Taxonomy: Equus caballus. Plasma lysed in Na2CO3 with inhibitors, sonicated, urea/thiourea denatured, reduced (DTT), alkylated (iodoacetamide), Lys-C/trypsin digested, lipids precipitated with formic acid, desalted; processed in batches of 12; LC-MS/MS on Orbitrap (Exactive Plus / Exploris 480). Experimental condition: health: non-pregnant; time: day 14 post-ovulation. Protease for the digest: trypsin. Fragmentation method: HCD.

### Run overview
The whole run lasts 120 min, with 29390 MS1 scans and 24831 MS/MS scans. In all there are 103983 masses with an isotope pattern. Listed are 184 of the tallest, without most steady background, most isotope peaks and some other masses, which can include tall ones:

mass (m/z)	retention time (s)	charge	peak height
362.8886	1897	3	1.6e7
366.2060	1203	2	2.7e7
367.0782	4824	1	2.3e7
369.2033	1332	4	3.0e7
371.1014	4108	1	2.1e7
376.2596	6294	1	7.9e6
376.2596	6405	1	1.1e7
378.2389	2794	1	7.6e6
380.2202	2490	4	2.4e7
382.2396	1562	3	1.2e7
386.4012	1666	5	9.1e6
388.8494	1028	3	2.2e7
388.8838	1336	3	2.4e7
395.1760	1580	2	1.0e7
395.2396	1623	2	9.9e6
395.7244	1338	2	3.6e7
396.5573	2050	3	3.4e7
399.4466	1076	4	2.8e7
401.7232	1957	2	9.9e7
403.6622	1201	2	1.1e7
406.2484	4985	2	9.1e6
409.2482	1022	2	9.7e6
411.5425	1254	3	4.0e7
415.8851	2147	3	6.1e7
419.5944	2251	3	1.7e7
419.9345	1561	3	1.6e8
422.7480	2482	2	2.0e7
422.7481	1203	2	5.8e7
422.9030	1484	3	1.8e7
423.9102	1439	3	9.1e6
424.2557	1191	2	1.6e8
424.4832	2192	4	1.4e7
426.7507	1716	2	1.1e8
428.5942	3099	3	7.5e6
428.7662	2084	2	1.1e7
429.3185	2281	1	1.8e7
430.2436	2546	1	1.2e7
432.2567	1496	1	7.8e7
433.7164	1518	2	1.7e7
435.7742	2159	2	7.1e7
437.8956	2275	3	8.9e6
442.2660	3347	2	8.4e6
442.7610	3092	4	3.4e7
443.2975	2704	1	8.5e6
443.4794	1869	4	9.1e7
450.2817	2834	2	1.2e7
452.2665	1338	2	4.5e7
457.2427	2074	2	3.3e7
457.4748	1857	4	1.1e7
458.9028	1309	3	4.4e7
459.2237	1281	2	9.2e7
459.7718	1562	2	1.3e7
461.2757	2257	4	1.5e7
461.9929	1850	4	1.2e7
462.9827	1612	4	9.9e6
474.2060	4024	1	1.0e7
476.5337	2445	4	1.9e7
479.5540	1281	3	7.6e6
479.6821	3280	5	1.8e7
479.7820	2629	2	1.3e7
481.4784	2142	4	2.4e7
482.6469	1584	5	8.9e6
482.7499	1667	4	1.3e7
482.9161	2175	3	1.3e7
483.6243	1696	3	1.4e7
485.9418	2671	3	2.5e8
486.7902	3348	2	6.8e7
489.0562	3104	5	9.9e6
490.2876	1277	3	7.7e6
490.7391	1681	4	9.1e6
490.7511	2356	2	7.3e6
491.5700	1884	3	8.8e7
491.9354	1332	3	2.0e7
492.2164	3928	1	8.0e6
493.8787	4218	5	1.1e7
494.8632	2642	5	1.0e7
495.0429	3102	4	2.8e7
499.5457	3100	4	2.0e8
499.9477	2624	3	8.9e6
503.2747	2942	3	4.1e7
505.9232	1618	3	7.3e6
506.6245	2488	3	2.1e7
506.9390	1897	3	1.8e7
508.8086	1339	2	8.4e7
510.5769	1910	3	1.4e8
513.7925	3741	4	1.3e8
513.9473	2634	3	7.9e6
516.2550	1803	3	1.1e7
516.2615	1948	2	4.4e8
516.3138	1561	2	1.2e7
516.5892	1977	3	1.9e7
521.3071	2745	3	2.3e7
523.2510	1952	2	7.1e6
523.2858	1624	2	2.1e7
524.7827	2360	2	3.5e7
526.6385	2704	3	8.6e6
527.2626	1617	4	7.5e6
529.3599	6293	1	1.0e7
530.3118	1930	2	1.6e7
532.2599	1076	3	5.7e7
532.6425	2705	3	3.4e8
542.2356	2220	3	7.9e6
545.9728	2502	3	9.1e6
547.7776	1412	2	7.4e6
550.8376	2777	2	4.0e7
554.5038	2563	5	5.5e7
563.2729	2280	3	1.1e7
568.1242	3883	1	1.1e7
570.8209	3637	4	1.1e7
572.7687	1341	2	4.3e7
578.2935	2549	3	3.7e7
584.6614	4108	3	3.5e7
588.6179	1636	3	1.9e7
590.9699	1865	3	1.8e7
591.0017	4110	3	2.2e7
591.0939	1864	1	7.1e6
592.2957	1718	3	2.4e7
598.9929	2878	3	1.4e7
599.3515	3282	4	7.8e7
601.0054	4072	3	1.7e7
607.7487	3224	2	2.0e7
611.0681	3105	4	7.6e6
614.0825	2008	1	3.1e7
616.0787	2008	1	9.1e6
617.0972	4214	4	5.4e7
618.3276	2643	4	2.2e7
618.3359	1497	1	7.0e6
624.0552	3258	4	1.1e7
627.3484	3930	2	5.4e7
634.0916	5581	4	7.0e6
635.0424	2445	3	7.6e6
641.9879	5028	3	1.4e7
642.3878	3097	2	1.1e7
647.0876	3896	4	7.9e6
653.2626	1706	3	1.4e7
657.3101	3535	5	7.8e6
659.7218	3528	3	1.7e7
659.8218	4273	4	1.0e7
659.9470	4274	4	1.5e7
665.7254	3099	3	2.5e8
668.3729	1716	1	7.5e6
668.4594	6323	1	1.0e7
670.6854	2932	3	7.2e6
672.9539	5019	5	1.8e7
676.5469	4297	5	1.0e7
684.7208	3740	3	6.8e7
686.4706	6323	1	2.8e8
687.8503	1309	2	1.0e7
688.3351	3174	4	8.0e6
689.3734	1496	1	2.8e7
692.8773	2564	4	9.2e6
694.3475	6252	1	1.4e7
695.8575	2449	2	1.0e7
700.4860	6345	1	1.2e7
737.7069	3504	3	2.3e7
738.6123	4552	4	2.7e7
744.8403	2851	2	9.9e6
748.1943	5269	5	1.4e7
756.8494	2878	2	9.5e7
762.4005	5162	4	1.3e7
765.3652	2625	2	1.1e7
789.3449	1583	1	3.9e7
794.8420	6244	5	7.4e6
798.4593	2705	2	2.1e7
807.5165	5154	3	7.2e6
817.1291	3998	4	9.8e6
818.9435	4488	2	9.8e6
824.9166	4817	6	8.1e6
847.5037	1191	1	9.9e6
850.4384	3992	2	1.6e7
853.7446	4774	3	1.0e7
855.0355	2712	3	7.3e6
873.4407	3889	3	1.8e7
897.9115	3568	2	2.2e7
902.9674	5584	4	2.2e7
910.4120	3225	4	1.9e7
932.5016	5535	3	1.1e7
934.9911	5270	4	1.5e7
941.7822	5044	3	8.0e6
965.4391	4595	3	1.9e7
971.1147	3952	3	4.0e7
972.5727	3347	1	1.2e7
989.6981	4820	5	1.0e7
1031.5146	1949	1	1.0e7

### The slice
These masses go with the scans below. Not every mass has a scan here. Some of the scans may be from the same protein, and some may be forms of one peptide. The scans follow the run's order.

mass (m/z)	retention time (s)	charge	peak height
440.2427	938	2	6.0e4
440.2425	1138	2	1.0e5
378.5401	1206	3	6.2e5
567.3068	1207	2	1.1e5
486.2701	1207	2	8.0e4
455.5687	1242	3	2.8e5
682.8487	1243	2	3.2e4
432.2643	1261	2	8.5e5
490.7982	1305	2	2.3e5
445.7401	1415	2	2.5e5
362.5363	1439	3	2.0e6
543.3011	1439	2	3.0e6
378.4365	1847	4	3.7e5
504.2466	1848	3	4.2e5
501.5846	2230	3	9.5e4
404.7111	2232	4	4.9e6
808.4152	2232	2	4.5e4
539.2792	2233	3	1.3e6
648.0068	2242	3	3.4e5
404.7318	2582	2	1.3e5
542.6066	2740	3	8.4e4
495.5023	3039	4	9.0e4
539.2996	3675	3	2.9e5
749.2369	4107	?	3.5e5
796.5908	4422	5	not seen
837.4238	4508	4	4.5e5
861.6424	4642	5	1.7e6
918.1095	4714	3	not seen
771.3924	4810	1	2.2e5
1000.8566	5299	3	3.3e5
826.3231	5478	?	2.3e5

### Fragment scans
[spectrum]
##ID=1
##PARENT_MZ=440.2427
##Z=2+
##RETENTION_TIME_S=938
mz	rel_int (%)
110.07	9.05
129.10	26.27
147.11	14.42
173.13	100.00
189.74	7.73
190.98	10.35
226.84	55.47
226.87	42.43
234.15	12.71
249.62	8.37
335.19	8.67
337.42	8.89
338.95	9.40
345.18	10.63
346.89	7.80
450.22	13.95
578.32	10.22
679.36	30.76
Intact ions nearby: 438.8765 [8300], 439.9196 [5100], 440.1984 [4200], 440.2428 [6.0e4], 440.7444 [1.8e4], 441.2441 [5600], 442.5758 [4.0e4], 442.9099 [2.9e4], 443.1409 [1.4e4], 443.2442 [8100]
Peak identities:
147.11  y1 +K
234.15  y2 +S
335.19  y3 +T
450.22  y4 +D
578.32  y5 +K
679.36  y6 +T
129.10  y1-H2O
173.13  a2
345.18  int TKD
ID: SITKDTSK (prob. 0.99)
From: Immunoglobulin heavy constant mu (IGHM, H9GZQ9)

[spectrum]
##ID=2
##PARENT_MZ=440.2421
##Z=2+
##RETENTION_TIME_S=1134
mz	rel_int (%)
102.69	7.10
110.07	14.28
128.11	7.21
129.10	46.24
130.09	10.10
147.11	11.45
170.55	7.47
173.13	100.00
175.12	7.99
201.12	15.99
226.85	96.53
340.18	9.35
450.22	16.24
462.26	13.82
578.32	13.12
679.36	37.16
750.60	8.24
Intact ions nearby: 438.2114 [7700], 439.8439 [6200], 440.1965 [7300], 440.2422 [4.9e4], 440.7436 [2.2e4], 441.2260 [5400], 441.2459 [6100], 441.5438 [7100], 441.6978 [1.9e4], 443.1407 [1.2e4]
Same precursor as scan 1, but 3 min later. Recurring here: scan 1's y1, y4, y5 and y6.
Peak identities:
147.11  y1 +K
450.22  y4 +DTS
578.32  y5 +K
679.36  y6 +T
340.18  y6++
201.12  b2 +SI
129.10  y1-H2O
130.09  y1-NH3
173.13  a2
ID: SITKDTSK (prob. 0.99)
From: Immunoglobulin heavy constant mu (IGHM, H9GZQ9)

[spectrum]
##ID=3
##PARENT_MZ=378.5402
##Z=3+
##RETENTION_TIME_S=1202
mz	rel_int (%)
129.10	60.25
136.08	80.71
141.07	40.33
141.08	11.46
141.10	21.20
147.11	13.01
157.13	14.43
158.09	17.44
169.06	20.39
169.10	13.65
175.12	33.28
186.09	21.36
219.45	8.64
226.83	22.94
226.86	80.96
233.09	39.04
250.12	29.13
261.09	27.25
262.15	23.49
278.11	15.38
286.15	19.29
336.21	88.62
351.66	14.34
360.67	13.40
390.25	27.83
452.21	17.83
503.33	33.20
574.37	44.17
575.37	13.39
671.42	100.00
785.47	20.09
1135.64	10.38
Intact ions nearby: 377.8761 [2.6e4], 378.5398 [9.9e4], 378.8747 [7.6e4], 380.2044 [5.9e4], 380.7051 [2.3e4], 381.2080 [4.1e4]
Peak identities:
175.12  y1 +R
262.15  y2 +S
390.25  y3 +K
503.33  y4 +L
574.37  y5 +A
671.42  y6 +P
336.21  y6++
785.47  y7 +N
186.09  b2 +AN
169.06  b2-NH3
158.09  a2
141.10  int PA-CO
169.10  int PA
250.12  int NY-CO
278.11  int NY
136.08  Imm-Y
ID: ANYNPALKSR (prob. 0.99)
From: Immunoglobulin heavy constant mu (IGHM, H9GZQ9)

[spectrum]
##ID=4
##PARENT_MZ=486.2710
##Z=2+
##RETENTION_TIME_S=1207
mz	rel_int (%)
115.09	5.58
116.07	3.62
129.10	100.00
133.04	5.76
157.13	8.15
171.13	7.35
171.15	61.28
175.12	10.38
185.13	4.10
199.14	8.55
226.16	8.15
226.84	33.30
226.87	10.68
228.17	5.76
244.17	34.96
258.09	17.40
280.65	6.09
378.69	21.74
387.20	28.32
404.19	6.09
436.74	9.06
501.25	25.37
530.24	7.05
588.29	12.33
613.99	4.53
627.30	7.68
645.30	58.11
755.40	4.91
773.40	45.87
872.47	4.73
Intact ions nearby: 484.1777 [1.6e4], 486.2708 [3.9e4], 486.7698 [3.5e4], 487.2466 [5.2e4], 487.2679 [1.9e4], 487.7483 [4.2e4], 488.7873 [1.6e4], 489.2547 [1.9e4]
Peak identities:
244.17  y2 +PK
404.19  y3 +C(+57.02)
501.25  y4 +P
588.29  y5 +S
645.30  y6 +G
773.40  y7 +K
387.20  y7++
872.47  y8 +V
436.74  y8++
199.14  b2 +VV
129.10  y1-H2O
226.16  y2-H2O
627.30  y6-H2O
378.69  y7-NH3++
171.15  a2
228.17  int VK
258.09  int PC(+57.02)
133.04  Imm-C(cam)
ID: VVKGSPC(+57.02)PK (prob. 0.99)
From: Immunoglobulin heavy constant mu (IGHM, H9GZQ9)

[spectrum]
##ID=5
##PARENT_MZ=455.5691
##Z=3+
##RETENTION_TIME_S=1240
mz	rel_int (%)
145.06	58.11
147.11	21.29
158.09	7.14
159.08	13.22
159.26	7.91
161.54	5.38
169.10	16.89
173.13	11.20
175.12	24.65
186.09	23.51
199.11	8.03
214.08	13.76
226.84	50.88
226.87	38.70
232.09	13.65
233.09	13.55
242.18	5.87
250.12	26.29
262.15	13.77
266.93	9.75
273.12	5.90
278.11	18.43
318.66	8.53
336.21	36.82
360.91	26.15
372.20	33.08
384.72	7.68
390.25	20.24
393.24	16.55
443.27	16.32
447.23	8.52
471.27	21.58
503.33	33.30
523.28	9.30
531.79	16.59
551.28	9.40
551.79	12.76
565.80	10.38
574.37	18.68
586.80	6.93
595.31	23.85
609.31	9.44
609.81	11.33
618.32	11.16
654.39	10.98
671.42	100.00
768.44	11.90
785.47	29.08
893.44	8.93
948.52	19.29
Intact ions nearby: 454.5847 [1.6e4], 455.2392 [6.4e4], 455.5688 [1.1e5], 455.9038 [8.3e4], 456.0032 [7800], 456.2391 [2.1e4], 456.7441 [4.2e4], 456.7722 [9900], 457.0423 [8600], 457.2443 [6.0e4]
Compared with scan 3, the neutral mass is about 231.09 Da heavier. The peaks in common include scan 3's y1, y2, y3, y4, y5, y6, y6++ and y7.
Peak identities:
175.12  y1 +R
262.15  y2 +S
390.25  y3 +K
503.33  y4 +L
574.37  y5 +A
671.42  y6 +P
336.21  y6++
785.47  y7 +N
393.24  y7++
948.52  y8 +Y
531.79  y9++ +N
145.06  b2 +SG
232.09  b3 +S
158.09  y1-NH3
654.39  y6-NH3
768.44  y7-NH3
384.72  y7-NH3++
523.28  y9-NH3++
214.08  b3-H2O
586.80  b12-H2O++
159.08  int SA
169.10  int PA
186.09  int AN
250.12  int NY-CO
273.12  int SAN
278.11  int NY
ID: SGSANYNPALKSR (prob. 0.99)
From: Immunoglobulin heavy constant mu (IGHM, H9GZQ9)

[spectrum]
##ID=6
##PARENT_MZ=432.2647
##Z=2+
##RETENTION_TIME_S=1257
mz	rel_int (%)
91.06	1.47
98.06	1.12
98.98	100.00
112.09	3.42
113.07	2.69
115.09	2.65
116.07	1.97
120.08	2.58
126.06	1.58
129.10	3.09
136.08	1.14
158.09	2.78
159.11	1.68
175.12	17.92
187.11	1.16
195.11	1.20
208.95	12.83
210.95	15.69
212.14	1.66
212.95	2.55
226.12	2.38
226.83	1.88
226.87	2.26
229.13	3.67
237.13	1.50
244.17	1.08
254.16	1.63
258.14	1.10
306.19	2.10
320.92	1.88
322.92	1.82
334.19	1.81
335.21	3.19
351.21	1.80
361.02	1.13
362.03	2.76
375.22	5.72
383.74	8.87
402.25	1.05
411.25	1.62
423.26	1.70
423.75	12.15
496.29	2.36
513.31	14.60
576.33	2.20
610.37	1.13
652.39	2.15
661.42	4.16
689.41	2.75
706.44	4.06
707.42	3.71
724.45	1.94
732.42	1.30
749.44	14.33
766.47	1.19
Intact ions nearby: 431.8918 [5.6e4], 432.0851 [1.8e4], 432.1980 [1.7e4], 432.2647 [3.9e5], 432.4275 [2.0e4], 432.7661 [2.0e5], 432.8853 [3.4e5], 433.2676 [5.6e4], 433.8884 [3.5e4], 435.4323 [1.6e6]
Peak identities:
175.12  y1 +R
513.31  y4 +PQL
335.21  y5++ +R
766.47  y6 +P
383.74  y6++
195.11  b2 +PP
351.21  b3 +R
576.33  b5 +PQ
689.41  b6 +L
158.09  y1-NH3
496.29  y4-NH3
652.39  y5-NH3
749.44  y6-NH3
375.22  y6-NH3++
334.19  b3-NH3
661.42  a6
423.26  parent-H2O++
423.75  parent-NH3++
112.09  Imm-R-NH3
ID: PPRPQLR (prob. 0.98)
From: Alpha-1-B glycoprotein (A1BG, F6VJR6)

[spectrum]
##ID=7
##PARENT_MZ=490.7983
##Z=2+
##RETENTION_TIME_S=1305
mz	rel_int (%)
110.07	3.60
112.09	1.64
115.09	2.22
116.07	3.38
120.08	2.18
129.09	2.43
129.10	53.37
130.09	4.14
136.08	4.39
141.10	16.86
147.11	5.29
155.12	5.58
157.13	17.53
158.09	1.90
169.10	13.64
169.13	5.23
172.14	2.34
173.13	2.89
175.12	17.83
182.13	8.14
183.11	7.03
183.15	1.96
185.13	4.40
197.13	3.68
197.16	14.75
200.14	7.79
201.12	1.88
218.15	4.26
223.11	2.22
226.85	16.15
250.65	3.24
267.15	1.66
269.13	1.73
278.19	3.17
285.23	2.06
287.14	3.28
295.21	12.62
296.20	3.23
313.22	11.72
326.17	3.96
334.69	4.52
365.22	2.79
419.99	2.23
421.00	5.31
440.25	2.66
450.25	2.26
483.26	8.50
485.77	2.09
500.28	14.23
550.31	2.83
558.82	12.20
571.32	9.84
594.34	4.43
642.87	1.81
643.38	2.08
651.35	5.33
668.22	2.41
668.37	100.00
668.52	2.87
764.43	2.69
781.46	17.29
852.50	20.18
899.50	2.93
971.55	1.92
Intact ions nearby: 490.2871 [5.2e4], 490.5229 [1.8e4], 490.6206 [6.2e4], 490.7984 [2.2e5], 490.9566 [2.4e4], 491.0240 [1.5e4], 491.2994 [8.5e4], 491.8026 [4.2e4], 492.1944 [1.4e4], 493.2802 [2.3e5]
Peak identities:
175.12  y1 +R
500.28  y4 +PVE
250.65  y4++
571.32  y5 +A
668.37  y6 +P
334.69  y6++
781.46  y7 +L
852.50  y8 +A
200.14  b2 +KA
313.22  b3 +L
158.09  y1-NH3
287.14  y2-NH3
483.26  y4-NH3
651.35  y6-NH3
764.43  y7-NH3
182.13  b2-H2O
183.11  b2-NH3
295.21  b3-H2O
296.20  b3-NH3
197.13  b4-NH3++
172.14  a2
285.23  a3
141.10  int PA-CO
157.13  int AL-CO
169.10  int PA
185.13  int AL
326.17  int PVE
365.22  int PAPV
112.09  Imm-R-NH3
ID: KALPAPVER (prob. 0.99)
From: Immunoglobulin heavy constant mu (IGHM, H9GZQ9)

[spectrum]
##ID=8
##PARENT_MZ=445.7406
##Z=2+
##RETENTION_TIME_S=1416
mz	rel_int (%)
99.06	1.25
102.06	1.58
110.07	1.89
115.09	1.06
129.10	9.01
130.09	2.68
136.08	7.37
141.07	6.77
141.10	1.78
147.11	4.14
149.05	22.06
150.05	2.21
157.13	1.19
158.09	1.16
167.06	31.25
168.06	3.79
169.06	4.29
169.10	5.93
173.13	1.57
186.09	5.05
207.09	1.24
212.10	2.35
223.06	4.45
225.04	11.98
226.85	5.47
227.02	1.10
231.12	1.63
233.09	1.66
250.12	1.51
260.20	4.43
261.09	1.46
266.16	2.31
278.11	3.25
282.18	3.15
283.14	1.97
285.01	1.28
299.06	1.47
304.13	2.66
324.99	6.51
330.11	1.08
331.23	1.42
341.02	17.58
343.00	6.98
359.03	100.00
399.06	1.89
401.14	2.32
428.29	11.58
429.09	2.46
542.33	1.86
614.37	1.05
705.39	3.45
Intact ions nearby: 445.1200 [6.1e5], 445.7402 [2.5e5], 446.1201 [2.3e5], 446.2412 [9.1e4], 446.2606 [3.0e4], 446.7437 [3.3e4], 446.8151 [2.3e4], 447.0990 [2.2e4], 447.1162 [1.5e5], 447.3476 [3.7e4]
Relative to scan 3, this peptide measures about 243.13 Da lighter. Recurring here: scan 3's b2. Moved by the same mass: that scan's y3 to 147.11 (y1 here), y4 to 260.20 (y2 here), y5 to 331.23 (y3 here), y6 to 428.29 (y4 here), y7 to 542.33 (y5 here).
Peak identities:
147.11  y1 +K
260.20  y2 +L
331.23  y3 +A
428.29  y4 +P
542.33  y5 +N
705.39  y6 +Y
186.09  b2 +AN
129.10  y1-H2O
130.09  y1-NH3
169.06  b2-NH3
158.09  a2
136.08  Imm-Y
ID: ANYNPALK (prob. 0.90)
From: Immunoglobulin heavy constant mu (IGHM, H9GZQ9)

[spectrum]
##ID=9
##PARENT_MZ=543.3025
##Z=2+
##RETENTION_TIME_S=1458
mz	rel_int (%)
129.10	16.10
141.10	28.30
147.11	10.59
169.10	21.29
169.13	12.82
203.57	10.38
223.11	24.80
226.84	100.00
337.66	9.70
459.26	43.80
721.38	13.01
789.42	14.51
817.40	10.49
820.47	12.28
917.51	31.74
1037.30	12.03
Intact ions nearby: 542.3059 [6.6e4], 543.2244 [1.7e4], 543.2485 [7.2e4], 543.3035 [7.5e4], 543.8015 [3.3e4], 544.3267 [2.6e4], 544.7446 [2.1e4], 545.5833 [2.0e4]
Peak identities:
147.11  y1 +K
721.38  y6
917.51  y8 +PV
459.26  y8++
169.10  b2 +PA
129.10  y1-H2O
141.10  a2
ID: PAPVERTTSK (prob. 0.90)
From: Immunoglobulin heavy constant mu (IGHM, H9GZQ9)

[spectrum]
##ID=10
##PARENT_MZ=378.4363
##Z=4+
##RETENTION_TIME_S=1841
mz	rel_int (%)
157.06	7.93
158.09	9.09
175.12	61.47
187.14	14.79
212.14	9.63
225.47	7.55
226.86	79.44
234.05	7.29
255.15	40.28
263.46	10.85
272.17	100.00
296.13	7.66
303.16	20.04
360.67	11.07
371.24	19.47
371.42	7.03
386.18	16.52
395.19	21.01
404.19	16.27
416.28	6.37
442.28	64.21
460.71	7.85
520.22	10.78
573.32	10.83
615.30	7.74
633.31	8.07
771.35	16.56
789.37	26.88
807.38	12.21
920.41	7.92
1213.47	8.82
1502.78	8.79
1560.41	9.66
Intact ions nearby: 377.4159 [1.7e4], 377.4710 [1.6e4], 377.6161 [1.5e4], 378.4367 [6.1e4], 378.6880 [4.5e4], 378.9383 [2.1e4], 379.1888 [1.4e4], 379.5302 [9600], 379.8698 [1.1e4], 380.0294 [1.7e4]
Peak identities:
175.12  y1 +R
272.17  y2 +P
371.24  y3 +V
442.28  y4 +A
573.32  y5 +M
296.13  b3 +SAH
520.22  b5 +HS
633.31  b6 +L
360.67  b7++ +S
807.38  b8 +S
404.19  b8++
158.09  y1-NH3
255.15  y2-NH3
615.30  b6-H2O
789.37  b8-H2O
395.19  b8-H2O++
920.41  b9-H2O
460.71  b9-H2O++
ID: SAHHSLSSMMAVPR (prob. 0.99)
From: Immunoglobulin heavy constant mu (IGHM, H9GZQ9)

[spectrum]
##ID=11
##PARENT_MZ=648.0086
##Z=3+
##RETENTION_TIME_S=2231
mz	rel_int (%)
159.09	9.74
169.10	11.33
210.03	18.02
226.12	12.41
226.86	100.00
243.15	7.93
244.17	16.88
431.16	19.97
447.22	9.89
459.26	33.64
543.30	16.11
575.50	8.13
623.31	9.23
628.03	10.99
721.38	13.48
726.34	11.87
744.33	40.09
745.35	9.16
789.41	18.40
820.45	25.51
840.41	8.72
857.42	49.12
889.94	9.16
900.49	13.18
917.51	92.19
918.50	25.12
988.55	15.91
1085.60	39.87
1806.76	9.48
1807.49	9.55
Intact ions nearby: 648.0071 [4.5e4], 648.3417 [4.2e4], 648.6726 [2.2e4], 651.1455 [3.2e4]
Peak identities:
820.45  y7
917.51  y8 +P
459.26  y8++
988.55  y9 +A
1085.60  y10 +P
543.30  y10++
431.16  b4
744.33  b7 +NKA
857.42  b8 +L
889.94  b17-NH3++
169.10  int PA
243.15  int NK
ID: C(+39.99)SVTNKALPAPVERTTSK (prob. 0.35)
From: Immunoglobulin heavy constant mu (IGHM, H9GZQ9), if the peptide is right

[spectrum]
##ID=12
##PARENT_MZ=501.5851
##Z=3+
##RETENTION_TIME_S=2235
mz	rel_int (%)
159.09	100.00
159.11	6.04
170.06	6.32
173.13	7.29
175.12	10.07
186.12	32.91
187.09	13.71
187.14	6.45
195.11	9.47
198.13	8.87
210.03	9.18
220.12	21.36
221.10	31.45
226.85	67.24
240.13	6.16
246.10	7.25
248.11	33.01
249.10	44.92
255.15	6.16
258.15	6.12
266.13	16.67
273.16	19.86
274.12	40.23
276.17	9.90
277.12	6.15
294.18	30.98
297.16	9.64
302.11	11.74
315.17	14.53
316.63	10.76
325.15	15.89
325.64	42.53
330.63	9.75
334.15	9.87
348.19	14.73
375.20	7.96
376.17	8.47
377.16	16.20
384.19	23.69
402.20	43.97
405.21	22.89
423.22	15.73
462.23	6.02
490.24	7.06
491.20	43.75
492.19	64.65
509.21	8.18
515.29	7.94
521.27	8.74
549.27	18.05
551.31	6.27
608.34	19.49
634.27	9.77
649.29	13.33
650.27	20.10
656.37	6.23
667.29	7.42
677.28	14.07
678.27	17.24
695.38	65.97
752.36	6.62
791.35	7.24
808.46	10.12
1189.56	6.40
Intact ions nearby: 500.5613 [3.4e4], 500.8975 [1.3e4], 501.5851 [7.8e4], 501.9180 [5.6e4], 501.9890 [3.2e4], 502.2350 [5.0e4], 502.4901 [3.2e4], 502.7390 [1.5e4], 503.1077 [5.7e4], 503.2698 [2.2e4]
Peak identities:
294.18  y2 +FK
423.22  y3 +E
551.31  y4 +K
608.34  y5 +G
695.38  y6 +S
348.19  y6++
808.46  y7 +L
266.13  b2 +QH
509.21  b4 +QD
276.17  y2-H2O
405.21  y3-H2O
248.11  b2-H2O
249.10  b2-NH3
376.17  b3-H2O
377.16  b3-NH3
491.20  b4-H2O
492.19  b4-NH3
246.10  b4-H2O++
677.28  b5-H2O
678.27  b5-NH3
791.35  b6-NH3
186.12  int GK
240.13  int KE-H2O
258.15  int KE
273.16  int SGK
274.12  int DW-CO
277.12  int EF
297.16  int GKE-H2O
302.11  int DW
315.17  int GKE
402.20  int SGKE
462.23  int GKEF
159.09  Imm-W
ID: QHQDWLSGKEFK (prob. 0.99)
From: Immunoglobulin heavy constant mu (IGHM, H9GZQ9)

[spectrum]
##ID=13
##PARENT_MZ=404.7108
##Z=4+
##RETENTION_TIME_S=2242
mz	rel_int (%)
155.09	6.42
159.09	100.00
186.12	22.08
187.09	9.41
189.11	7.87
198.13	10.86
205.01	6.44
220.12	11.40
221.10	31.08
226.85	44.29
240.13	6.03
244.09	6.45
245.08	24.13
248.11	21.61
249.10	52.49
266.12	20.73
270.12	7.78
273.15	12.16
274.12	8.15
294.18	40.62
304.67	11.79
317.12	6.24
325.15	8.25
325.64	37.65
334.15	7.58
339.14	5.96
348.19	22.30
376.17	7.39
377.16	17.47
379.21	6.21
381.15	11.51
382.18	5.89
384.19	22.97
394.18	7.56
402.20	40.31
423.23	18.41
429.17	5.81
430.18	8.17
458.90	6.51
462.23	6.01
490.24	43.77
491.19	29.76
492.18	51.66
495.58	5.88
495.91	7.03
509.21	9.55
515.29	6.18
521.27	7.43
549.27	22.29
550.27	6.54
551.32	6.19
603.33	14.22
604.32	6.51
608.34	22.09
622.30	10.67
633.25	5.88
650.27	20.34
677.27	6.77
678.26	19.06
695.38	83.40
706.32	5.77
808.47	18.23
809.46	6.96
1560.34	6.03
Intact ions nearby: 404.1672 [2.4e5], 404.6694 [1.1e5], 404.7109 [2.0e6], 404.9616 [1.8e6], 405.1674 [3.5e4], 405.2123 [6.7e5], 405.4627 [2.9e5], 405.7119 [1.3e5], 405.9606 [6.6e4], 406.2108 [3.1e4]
Compared with scan 12, this peptide measures about 113.08 Da heavier. Shared peaks include that scan's y2, y3, y4, y5, y6, y6++ and y7. Moved by the same mass: that scan's b2 to 379.21 (b3 here), b4 to 622.30 (b5 here).
Peak identities:
294.18  y2 +FK
423.23  y3 +E
551.32  y4 +K
608.34  y5 +G
304.67  y5++
695.38  y6 +S
348.19  y6++
808.47  y7 +L
458.90  y11+++
379.21  b3 +IQH
622.30  b5 +QD
490.24  b4-NH3
273.15  int SGK
381.15  int HQD
394.18  int QHQ
402.20  int SGKE
430.18  int QDW
462.23  int GKEF
509.21  int QHQD
159.09  Imm-W
ID: IQHQDWLSGKEFK (prob. 0.99)
From: Immunoglobulin heavy constant mu (IGHM, H9GZQ9)

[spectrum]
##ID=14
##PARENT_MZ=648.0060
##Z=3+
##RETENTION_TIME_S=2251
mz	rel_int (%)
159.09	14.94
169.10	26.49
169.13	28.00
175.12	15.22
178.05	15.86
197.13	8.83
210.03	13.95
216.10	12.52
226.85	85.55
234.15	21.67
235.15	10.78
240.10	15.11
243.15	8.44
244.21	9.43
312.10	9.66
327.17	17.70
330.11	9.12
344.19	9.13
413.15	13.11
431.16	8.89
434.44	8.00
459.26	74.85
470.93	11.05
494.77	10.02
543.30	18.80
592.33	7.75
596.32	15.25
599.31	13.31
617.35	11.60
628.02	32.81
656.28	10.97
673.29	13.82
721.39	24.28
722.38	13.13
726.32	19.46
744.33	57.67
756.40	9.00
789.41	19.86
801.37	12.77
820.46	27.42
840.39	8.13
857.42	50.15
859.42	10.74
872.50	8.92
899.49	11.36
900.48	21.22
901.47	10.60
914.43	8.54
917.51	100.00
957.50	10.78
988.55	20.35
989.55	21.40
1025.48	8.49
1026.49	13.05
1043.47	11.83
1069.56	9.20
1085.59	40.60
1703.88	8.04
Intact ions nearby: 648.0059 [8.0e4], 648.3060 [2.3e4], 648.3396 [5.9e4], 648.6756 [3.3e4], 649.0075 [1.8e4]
Compared with scan 9, this peptide measures about 856.41 Da heavier. The peaks in common include that scan's y6, y8 and y8++.
Peak identities:
234.15  y2 +SK
592.33  y5 +RTT
721.39  y6 +E
820.46  y7 +V
917.51  y8 +P
459.26  y8++
988.55  y9 +A
494.77  y9++
1085.59  y10 +P
543.30  y10++
330.11  b3 +C(+39.99)SV
431.16  b4 +T
673.29  b6 +NK
744.33  b7 +A
857.42  b8 +L
159.09  y3-H2O++
899.49  y8-H2O
900.48  y8-NH3
312.10  b3-H2O
413.15  b4-H2O
656.28  b6-NH3
726.32  b7-H2O
840.39  b8-NH3
169.10  int PA
169.13  int PV-CO
197.13  int PV
216.10  int TN
243.15  int NK
344.19  int TNK
989.55  y9 iso1
ID: C(+39.99)SVTNKALPAPVERTTSK (prob. 0.70)
From: Immunoglobulin heavy constant mu (IGHM, H9GZQ9), if the peptide is right

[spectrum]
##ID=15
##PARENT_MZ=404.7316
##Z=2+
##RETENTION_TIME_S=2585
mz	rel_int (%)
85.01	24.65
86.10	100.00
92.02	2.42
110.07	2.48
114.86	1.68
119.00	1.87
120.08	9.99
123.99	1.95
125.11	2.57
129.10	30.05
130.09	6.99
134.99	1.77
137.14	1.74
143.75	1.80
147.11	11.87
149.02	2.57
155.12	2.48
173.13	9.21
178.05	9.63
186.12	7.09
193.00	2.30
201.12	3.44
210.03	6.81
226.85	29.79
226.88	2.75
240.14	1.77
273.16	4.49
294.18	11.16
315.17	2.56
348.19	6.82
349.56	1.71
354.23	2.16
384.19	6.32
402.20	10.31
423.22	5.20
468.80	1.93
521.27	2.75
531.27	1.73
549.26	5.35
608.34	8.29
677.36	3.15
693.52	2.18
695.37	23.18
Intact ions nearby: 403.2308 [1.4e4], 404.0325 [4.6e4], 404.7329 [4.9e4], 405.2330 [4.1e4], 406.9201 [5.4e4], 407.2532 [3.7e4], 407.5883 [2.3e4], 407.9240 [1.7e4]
Compared with scan 12, the neutral mass is about 694.28 Da lighter. Shared peaks include that scan's y2, y3, y5, y6 and y6++.
Peak identities:
147.11  y1 +K
294.18  y2 +F
423.22  y3 +E
608.34  y5 +GK
695.37  y6 +S
348.19  y6++
201.12  b2 +LS
129.10  y1-H2O
130.09  y1-NH3
677.36  y6-H2O
240.14  b3-H2O
173.13  a2
186.12  int GK
273.16  int SGK
402.20  int SGKE
86.10  Imm-L/I
120.08  Imm-F
ID: LSGKEFK (prob. 0.98)
From: Immunoglobulin heavy constant mu (IGHM, H9GZQ9)

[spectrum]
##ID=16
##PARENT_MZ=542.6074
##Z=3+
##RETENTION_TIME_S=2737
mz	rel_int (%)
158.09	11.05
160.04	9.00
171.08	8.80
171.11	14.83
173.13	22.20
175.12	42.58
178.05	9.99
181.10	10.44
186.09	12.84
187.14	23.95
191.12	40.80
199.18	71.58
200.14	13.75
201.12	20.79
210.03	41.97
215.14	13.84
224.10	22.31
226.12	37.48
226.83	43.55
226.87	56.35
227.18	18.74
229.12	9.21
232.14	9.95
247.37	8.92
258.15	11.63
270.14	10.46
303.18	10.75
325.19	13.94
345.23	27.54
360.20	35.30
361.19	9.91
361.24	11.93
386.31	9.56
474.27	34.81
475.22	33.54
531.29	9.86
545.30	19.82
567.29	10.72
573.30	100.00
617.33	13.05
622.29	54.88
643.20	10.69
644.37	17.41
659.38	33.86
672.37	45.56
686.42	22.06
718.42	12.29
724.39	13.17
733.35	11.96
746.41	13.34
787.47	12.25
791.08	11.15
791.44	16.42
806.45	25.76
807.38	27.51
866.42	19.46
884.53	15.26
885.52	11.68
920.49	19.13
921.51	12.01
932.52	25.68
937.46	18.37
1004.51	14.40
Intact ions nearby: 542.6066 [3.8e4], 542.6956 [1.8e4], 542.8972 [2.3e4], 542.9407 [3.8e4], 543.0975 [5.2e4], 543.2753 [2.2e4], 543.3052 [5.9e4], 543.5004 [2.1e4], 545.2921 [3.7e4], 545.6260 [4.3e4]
Peak identities:
175.12  y1 +R
303.18  y2 +Q
360.20  y3 +G
475.22  y4 +N(+0.98)
622.29  y5 +F
807.38  y7 +GQ
573.30  b5
672.37  b6 +V
1004.51  b9 +FGQ
158.09  y1-NH3
567.29  b10-H2O++
545.30  a5
644.37  a6
ID: SRSIEVFGQFN(+0.98)GQR (prob. 0.99)
From: Complement component C9 (C9, P48770)

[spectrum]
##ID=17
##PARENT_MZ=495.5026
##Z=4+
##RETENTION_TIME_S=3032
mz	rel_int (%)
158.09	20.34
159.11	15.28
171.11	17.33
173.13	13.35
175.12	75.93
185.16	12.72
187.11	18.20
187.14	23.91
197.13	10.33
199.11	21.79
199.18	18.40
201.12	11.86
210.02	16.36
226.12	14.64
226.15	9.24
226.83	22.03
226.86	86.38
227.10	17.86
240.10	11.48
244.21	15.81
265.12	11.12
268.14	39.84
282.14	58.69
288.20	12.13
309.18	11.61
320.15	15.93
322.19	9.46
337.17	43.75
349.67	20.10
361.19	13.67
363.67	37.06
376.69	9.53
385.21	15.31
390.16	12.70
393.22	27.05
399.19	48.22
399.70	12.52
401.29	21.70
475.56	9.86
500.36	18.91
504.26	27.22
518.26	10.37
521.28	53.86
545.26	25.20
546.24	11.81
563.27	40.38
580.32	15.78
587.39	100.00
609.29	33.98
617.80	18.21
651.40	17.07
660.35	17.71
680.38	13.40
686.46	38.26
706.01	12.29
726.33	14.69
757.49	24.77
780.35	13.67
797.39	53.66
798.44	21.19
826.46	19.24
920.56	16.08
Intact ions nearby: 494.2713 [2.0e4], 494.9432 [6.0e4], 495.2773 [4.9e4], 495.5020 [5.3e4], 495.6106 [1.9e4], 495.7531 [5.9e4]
Peak identities:
175.12  y1 +R
322.19  y2 +F
393.22  y3 +A
521.28  y4 +Q
660.35  b5
545.26  b8++ +HYE
609.29  b9++ +Q
158.09  y1-NH3
504.26  y4-NH3
309.18  y5-NH3++
ID: NFRIEHYEQQIQAFR (prob. 0.99)
From: Complement component C9 (C9, P48770)

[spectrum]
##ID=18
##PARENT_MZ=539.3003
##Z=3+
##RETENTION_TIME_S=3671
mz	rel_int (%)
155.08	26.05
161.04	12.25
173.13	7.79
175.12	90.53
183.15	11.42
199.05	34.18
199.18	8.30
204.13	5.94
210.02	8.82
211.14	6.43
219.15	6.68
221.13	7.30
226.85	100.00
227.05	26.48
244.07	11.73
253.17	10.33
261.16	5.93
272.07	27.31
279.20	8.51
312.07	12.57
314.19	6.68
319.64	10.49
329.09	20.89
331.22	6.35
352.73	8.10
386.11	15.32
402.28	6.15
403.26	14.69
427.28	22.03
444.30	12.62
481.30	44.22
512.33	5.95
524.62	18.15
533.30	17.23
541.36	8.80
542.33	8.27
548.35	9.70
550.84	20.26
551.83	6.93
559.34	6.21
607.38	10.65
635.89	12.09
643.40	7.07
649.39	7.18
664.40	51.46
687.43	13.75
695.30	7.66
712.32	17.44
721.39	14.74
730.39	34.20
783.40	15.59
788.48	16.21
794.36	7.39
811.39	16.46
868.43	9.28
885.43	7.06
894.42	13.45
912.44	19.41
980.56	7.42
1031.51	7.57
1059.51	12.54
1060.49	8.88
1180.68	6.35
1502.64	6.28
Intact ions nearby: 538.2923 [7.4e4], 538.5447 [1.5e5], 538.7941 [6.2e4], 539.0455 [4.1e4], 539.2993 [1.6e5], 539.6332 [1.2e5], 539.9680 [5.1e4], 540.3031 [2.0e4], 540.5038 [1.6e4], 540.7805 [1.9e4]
Peak identities: none made
ID: unidentified

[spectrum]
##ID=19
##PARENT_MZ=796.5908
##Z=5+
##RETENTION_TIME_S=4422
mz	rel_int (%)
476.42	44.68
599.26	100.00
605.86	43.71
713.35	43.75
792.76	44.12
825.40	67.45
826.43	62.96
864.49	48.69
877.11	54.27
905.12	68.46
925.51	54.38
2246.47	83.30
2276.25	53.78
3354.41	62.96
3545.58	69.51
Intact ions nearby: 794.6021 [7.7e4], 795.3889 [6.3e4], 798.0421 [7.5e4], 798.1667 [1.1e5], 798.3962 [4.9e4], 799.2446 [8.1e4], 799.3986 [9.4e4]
Peak identities:
599.26  y4
713.35  b6
826.43  b7 +L
925.51  b8 +V
ID: RGEQELLVPMSSAYPDRVSFHLDALAPGDGGLYTC(+57.02)R picked at isotope +1 (prob. 0.60)
From: Alpha-1-B glycoprotein (A1BG, F6VJR6), if the peptide is right

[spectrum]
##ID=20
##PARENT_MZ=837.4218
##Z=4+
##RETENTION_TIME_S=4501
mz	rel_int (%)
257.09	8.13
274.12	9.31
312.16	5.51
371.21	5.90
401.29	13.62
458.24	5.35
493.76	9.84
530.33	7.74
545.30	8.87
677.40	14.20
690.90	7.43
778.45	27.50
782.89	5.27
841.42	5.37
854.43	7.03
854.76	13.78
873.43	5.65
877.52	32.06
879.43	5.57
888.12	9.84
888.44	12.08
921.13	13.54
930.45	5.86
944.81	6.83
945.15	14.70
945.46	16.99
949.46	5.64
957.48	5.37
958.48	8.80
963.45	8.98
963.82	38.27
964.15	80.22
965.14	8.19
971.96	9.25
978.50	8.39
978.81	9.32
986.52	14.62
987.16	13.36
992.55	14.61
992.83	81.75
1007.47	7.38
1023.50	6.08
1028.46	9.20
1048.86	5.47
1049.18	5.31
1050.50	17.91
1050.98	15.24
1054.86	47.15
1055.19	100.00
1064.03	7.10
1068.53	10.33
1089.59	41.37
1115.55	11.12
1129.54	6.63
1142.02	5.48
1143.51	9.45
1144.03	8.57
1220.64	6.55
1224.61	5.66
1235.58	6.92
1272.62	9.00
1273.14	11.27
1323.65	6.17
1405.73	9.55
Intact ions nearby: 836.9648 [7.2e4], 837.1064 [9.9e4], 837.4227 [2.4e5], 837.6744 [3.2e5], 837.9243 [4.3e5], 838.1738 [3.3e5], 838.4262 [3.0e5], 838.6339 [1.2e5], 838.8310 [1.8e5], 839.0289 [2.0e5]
Peak identities:
401.29  y3 +LLR
530.33  y4 +E
677.40  y5 +F
778.45  y6 +T
877.52  y7 +V
992.55  y8 +D
1089.59  y9 +P
545.30  y9++
1220.64  y10 +M
1405.73  y12 +GQ
1068.53  y18++
854.43  y22+++
888.12  y23+++ +T
921.13  y24+++ +V
944.81  y25+++ +A
963.82  y26+++ +G
992.83  y27+++ +S
1054.86  y28+++ +W
371.21  b3 +ALW
458.24  b4 +S
1064.03  b20++
1129.54  b21++ +M
1235.58  b23++ +PD
1272.62  y22-NH3++
274.12  int WS
312.16  int PDV
854.76  y22+++ iso1
945.15  y25+++ iso1
964.15  y26+++ iso1
1055.19  y28+++ iso1
ID: ALWSGAVTPGRDATLRC(+57.02)EGQMPDVTFELLR (prob. 0.99)
From: Alpha-1-B glycoprotein (A1BG, F6VJR6)

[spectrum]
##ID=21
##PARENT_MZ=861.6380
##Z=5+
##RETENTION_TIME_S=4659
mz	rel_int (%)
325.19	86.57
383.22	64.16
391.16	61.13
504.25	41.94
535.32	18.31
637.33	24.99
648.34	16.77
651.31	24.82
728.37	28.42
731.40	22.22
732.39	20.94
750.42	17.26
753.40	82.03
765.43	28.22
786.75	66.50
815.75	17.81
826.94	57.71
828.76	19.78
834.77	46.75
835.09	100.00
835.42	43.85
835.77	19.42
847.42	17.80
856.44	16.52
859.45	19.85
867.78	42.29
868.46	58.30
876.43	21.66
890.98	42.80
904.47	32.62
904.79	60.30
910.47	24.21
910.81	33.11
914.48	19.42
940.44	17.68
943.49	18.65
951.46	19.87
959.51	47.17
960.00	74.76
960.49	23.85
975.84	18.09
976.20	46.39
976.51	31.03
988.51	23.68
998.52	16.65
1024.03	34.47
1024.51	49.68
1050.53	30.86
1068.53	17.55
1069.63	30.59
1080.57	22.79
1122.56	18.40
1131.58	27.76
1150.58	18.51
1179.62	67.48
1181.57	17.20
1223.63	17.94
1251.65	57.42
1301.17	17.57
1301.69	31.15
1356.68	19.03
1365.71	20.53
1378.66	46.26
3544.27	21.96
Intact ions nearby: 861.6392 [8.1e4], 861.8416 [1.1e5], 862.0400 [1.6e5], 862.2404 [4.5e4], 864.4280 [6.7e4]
Peak identities:
765.43  y6
383.22  y6++
1068.53  y9 +TSD
648.34  y12++ +GAV
753.40  y14++ +PL
826.94  y15++ +F
890.98  y16++ +Q
959.51  y17++ +H
1024.03  y18++ +E
1080.57  y19++ +I
1179.62  y21++ +PT
786.75  y21+++
815.75  y22+++ +S
1251.65  y23++ +G
834.77  y23+++
1301.17  y24++ +V
867.78  y24+++
1365.71  y25++ +Q(+0.98)
910.81  y25+++
391.16  b3 +DFQ
504.25  b4 +L
651.31  b5 +F
951.46  b8 +KDG
1050.53  b9 +V
1378.66  b12 +AQE
1150.58  y10-NH3
1122.56  y20-NH3++
1356.68  y25-H2O++
876.43  b7-H2O
960.00  y17++ iso1
ID: DFQLFKDGVAQEPVQ(+0.98)VGSPTIEHQFPLGAVTSDTRGLYR (prob. 0.55); DFQLFKDGVAQEPVQVGSPTIEHQFPLGAVTSDTRGLYR picked at isotope +1 (prob. 0.30)
Deamidation and a 13C precursor both add about 1 Da.
From: Alpha-1-B glycoprotein (A1BG, F6VJR6)

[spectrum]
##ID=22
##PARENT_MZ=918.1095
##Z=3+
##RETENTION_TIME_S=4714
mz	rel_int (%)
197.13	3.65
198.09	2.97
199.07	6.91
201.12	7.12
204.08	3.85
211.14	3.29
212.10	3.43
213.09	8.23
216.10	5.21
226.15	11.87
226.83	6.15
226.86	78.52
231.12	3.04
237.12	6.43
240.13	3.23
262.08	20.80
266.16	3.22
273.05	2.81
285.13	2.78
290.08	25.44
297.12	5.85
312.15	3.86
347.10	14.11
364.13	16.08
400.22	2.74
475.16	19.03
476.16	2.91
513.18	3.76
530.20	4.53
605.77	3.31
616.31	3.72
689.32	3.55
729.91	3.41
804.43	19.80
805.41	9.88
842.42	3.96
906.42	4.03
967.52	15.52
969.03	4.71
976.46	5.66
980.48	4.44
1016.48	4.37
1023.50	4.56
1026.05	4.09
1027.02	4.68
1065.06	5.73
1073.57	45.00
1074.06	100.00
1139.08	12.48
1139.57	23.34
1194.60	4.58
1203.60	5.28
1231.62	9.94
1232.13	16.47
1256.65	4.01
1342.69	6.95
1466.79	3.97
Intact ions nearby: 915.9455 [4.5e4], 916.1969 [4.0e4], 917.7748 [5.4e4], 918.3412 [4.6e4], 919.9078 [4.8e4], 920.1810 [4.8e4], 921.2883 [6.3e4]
Peak identities:
804.43  y8
976.46  y10 +GD
967.52  y18++
1139.08  y21++ +MPD
290.08  b2 +C(+57.02)E
347.10  b3 +G
475.16  b4 +Q
1065.06  y20-NH3++
1194.60  y22-NH3++
262.08  a2
312.15  int PDV
1139.57  y21++ iso1
ID: C(+57.02)EGQMPDVTFELLRVGDTEASAVAR picked at isotope +1 (prob. 0.90)
From: Alpha-1-B glycoprotein (A1BG, F6VJR6)

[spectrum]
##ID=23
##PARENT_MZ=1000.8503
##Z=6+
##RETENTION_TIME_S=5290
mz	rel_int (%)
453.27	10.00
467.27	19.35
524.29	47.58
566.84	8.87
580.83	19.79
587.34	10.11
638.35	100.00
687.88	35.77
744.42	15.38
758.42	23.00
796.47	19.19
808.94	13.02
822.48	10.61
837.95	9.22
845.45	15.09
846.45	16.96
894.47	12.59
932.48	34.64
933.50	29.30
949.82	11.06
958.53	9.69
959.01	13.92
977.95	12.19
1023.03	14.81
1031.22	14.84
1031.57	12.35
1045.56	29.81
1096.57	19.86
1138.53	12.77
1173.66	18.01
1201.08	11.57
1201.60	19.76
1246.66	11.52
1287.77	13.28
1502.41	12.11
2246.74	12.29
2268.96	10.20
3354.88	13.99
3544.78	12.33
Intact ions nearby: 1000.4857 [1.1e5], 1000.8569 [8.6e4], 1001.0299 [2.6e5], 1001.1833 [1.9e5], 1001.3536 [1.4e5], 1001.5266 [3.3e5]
Peak identities: none made
ID: no peptide assigned

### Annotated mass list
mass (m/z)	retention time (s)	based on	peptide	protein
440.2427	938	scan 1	SITKDTSK	IGHM
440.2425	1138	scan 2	SITKDTSK	IGHM
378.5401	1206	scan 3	ANYNPALKSR	IGHM
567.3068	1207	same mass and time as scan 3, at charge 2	ANYNPALKSR	IGHM
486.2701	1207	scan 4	VVKGSPC(+57.02)PK	IGHM
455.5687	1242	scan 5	SGSANYNPALKSR	IGHM
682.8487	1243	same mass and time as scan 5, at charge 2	SGSANYNPALKSR	IGHM
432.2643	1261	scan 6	PPRPQLR	A1BG
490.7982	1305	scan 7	KALPAPVER	IGHM
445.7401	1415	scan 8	ANYNPALK	IGHM
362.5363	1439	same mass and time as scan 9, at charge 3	PAPVERTTSK	IGHM
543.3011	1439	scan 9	PAPVERTTSK	IGHM
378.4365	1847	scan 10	SAHHSLSSMMAVPR	IGHM
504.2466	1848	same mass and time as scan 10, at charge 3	SAHHSLSSMMAVPR	IGHM
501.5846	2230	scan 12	QHQDWLSGKEFK	IGHM
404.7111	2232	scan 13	IQHQDWLSGKEFK	IGHM
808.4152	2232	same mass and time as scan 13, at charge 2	IQHQDWLSGKEFK	IGHM
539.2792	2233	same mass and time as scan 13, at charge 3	IQHQDWLSGKEFK	IGHM
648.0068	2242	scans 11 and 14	C(+39.99)SVTNKALPAPVERTTSK (uncertain)	IGHM, if the peptide is right
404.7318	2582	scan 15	LSGKEFK	IGHM
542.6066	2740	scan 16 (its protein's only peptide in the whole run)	SRSIEVFGQFN(+0.98)GQR	C9 (rests on one peptide)
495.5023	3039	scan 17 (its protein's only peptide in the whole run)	NFRIEHYEQQIQAFR	C9 (rests on one peptide)
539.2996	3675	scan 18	unassigned	-
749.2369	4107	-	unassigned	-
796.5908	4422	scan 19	RGEQELLVPMSSAYPDRVSFHLDALAPGDGGLYTC(+57.02)R picked at isotope +1 (uncertain)	A1BG, if the peptide is right
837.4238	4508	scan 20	ALWSGAVTPGRDATLRC(+57.02)EGQMPDVTFELLR	A1BG
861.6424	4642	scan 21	DFQLFKDGVAQEPVQ(+0.98)VGSPTIEHQFPLGAVTSDTRGLYR (uncertain)	A1BG
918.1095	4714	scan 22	C(+57.02)EGQMPDVTFELLRVGDTEASAVAR picked at isotope +1	A1BG
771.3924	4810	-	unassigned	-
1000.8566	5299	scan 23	unassigned	-
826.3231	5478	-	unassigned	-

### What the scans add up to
- Scans 1, 2, 3, 4, 5, 7, 8, 9, 10, 12, 13 and 15: 11 peptides of Immunoglobulin heavy constant mu (IGHM, H9GZQ9). These scans cover residues 73-85, 87-94, 189-202, 227-235, 315-327 and 333-345 of its 525 residues. Scans 11 and 14 may belong here too.
- Scans 6, 20, 21 and 22: 4 peptides of Alpha-1-B glycoprotein (A1BG, F6VJR6). These scans cover residues 57-95 and 410-457 of its 506 residues. Scan 19 may belong here too.
- Scans 16 and 17: 2 peptides of Complement component C9 (C9, P48770). These scans cover residues 64-77 and 211-225 of its 547 residues.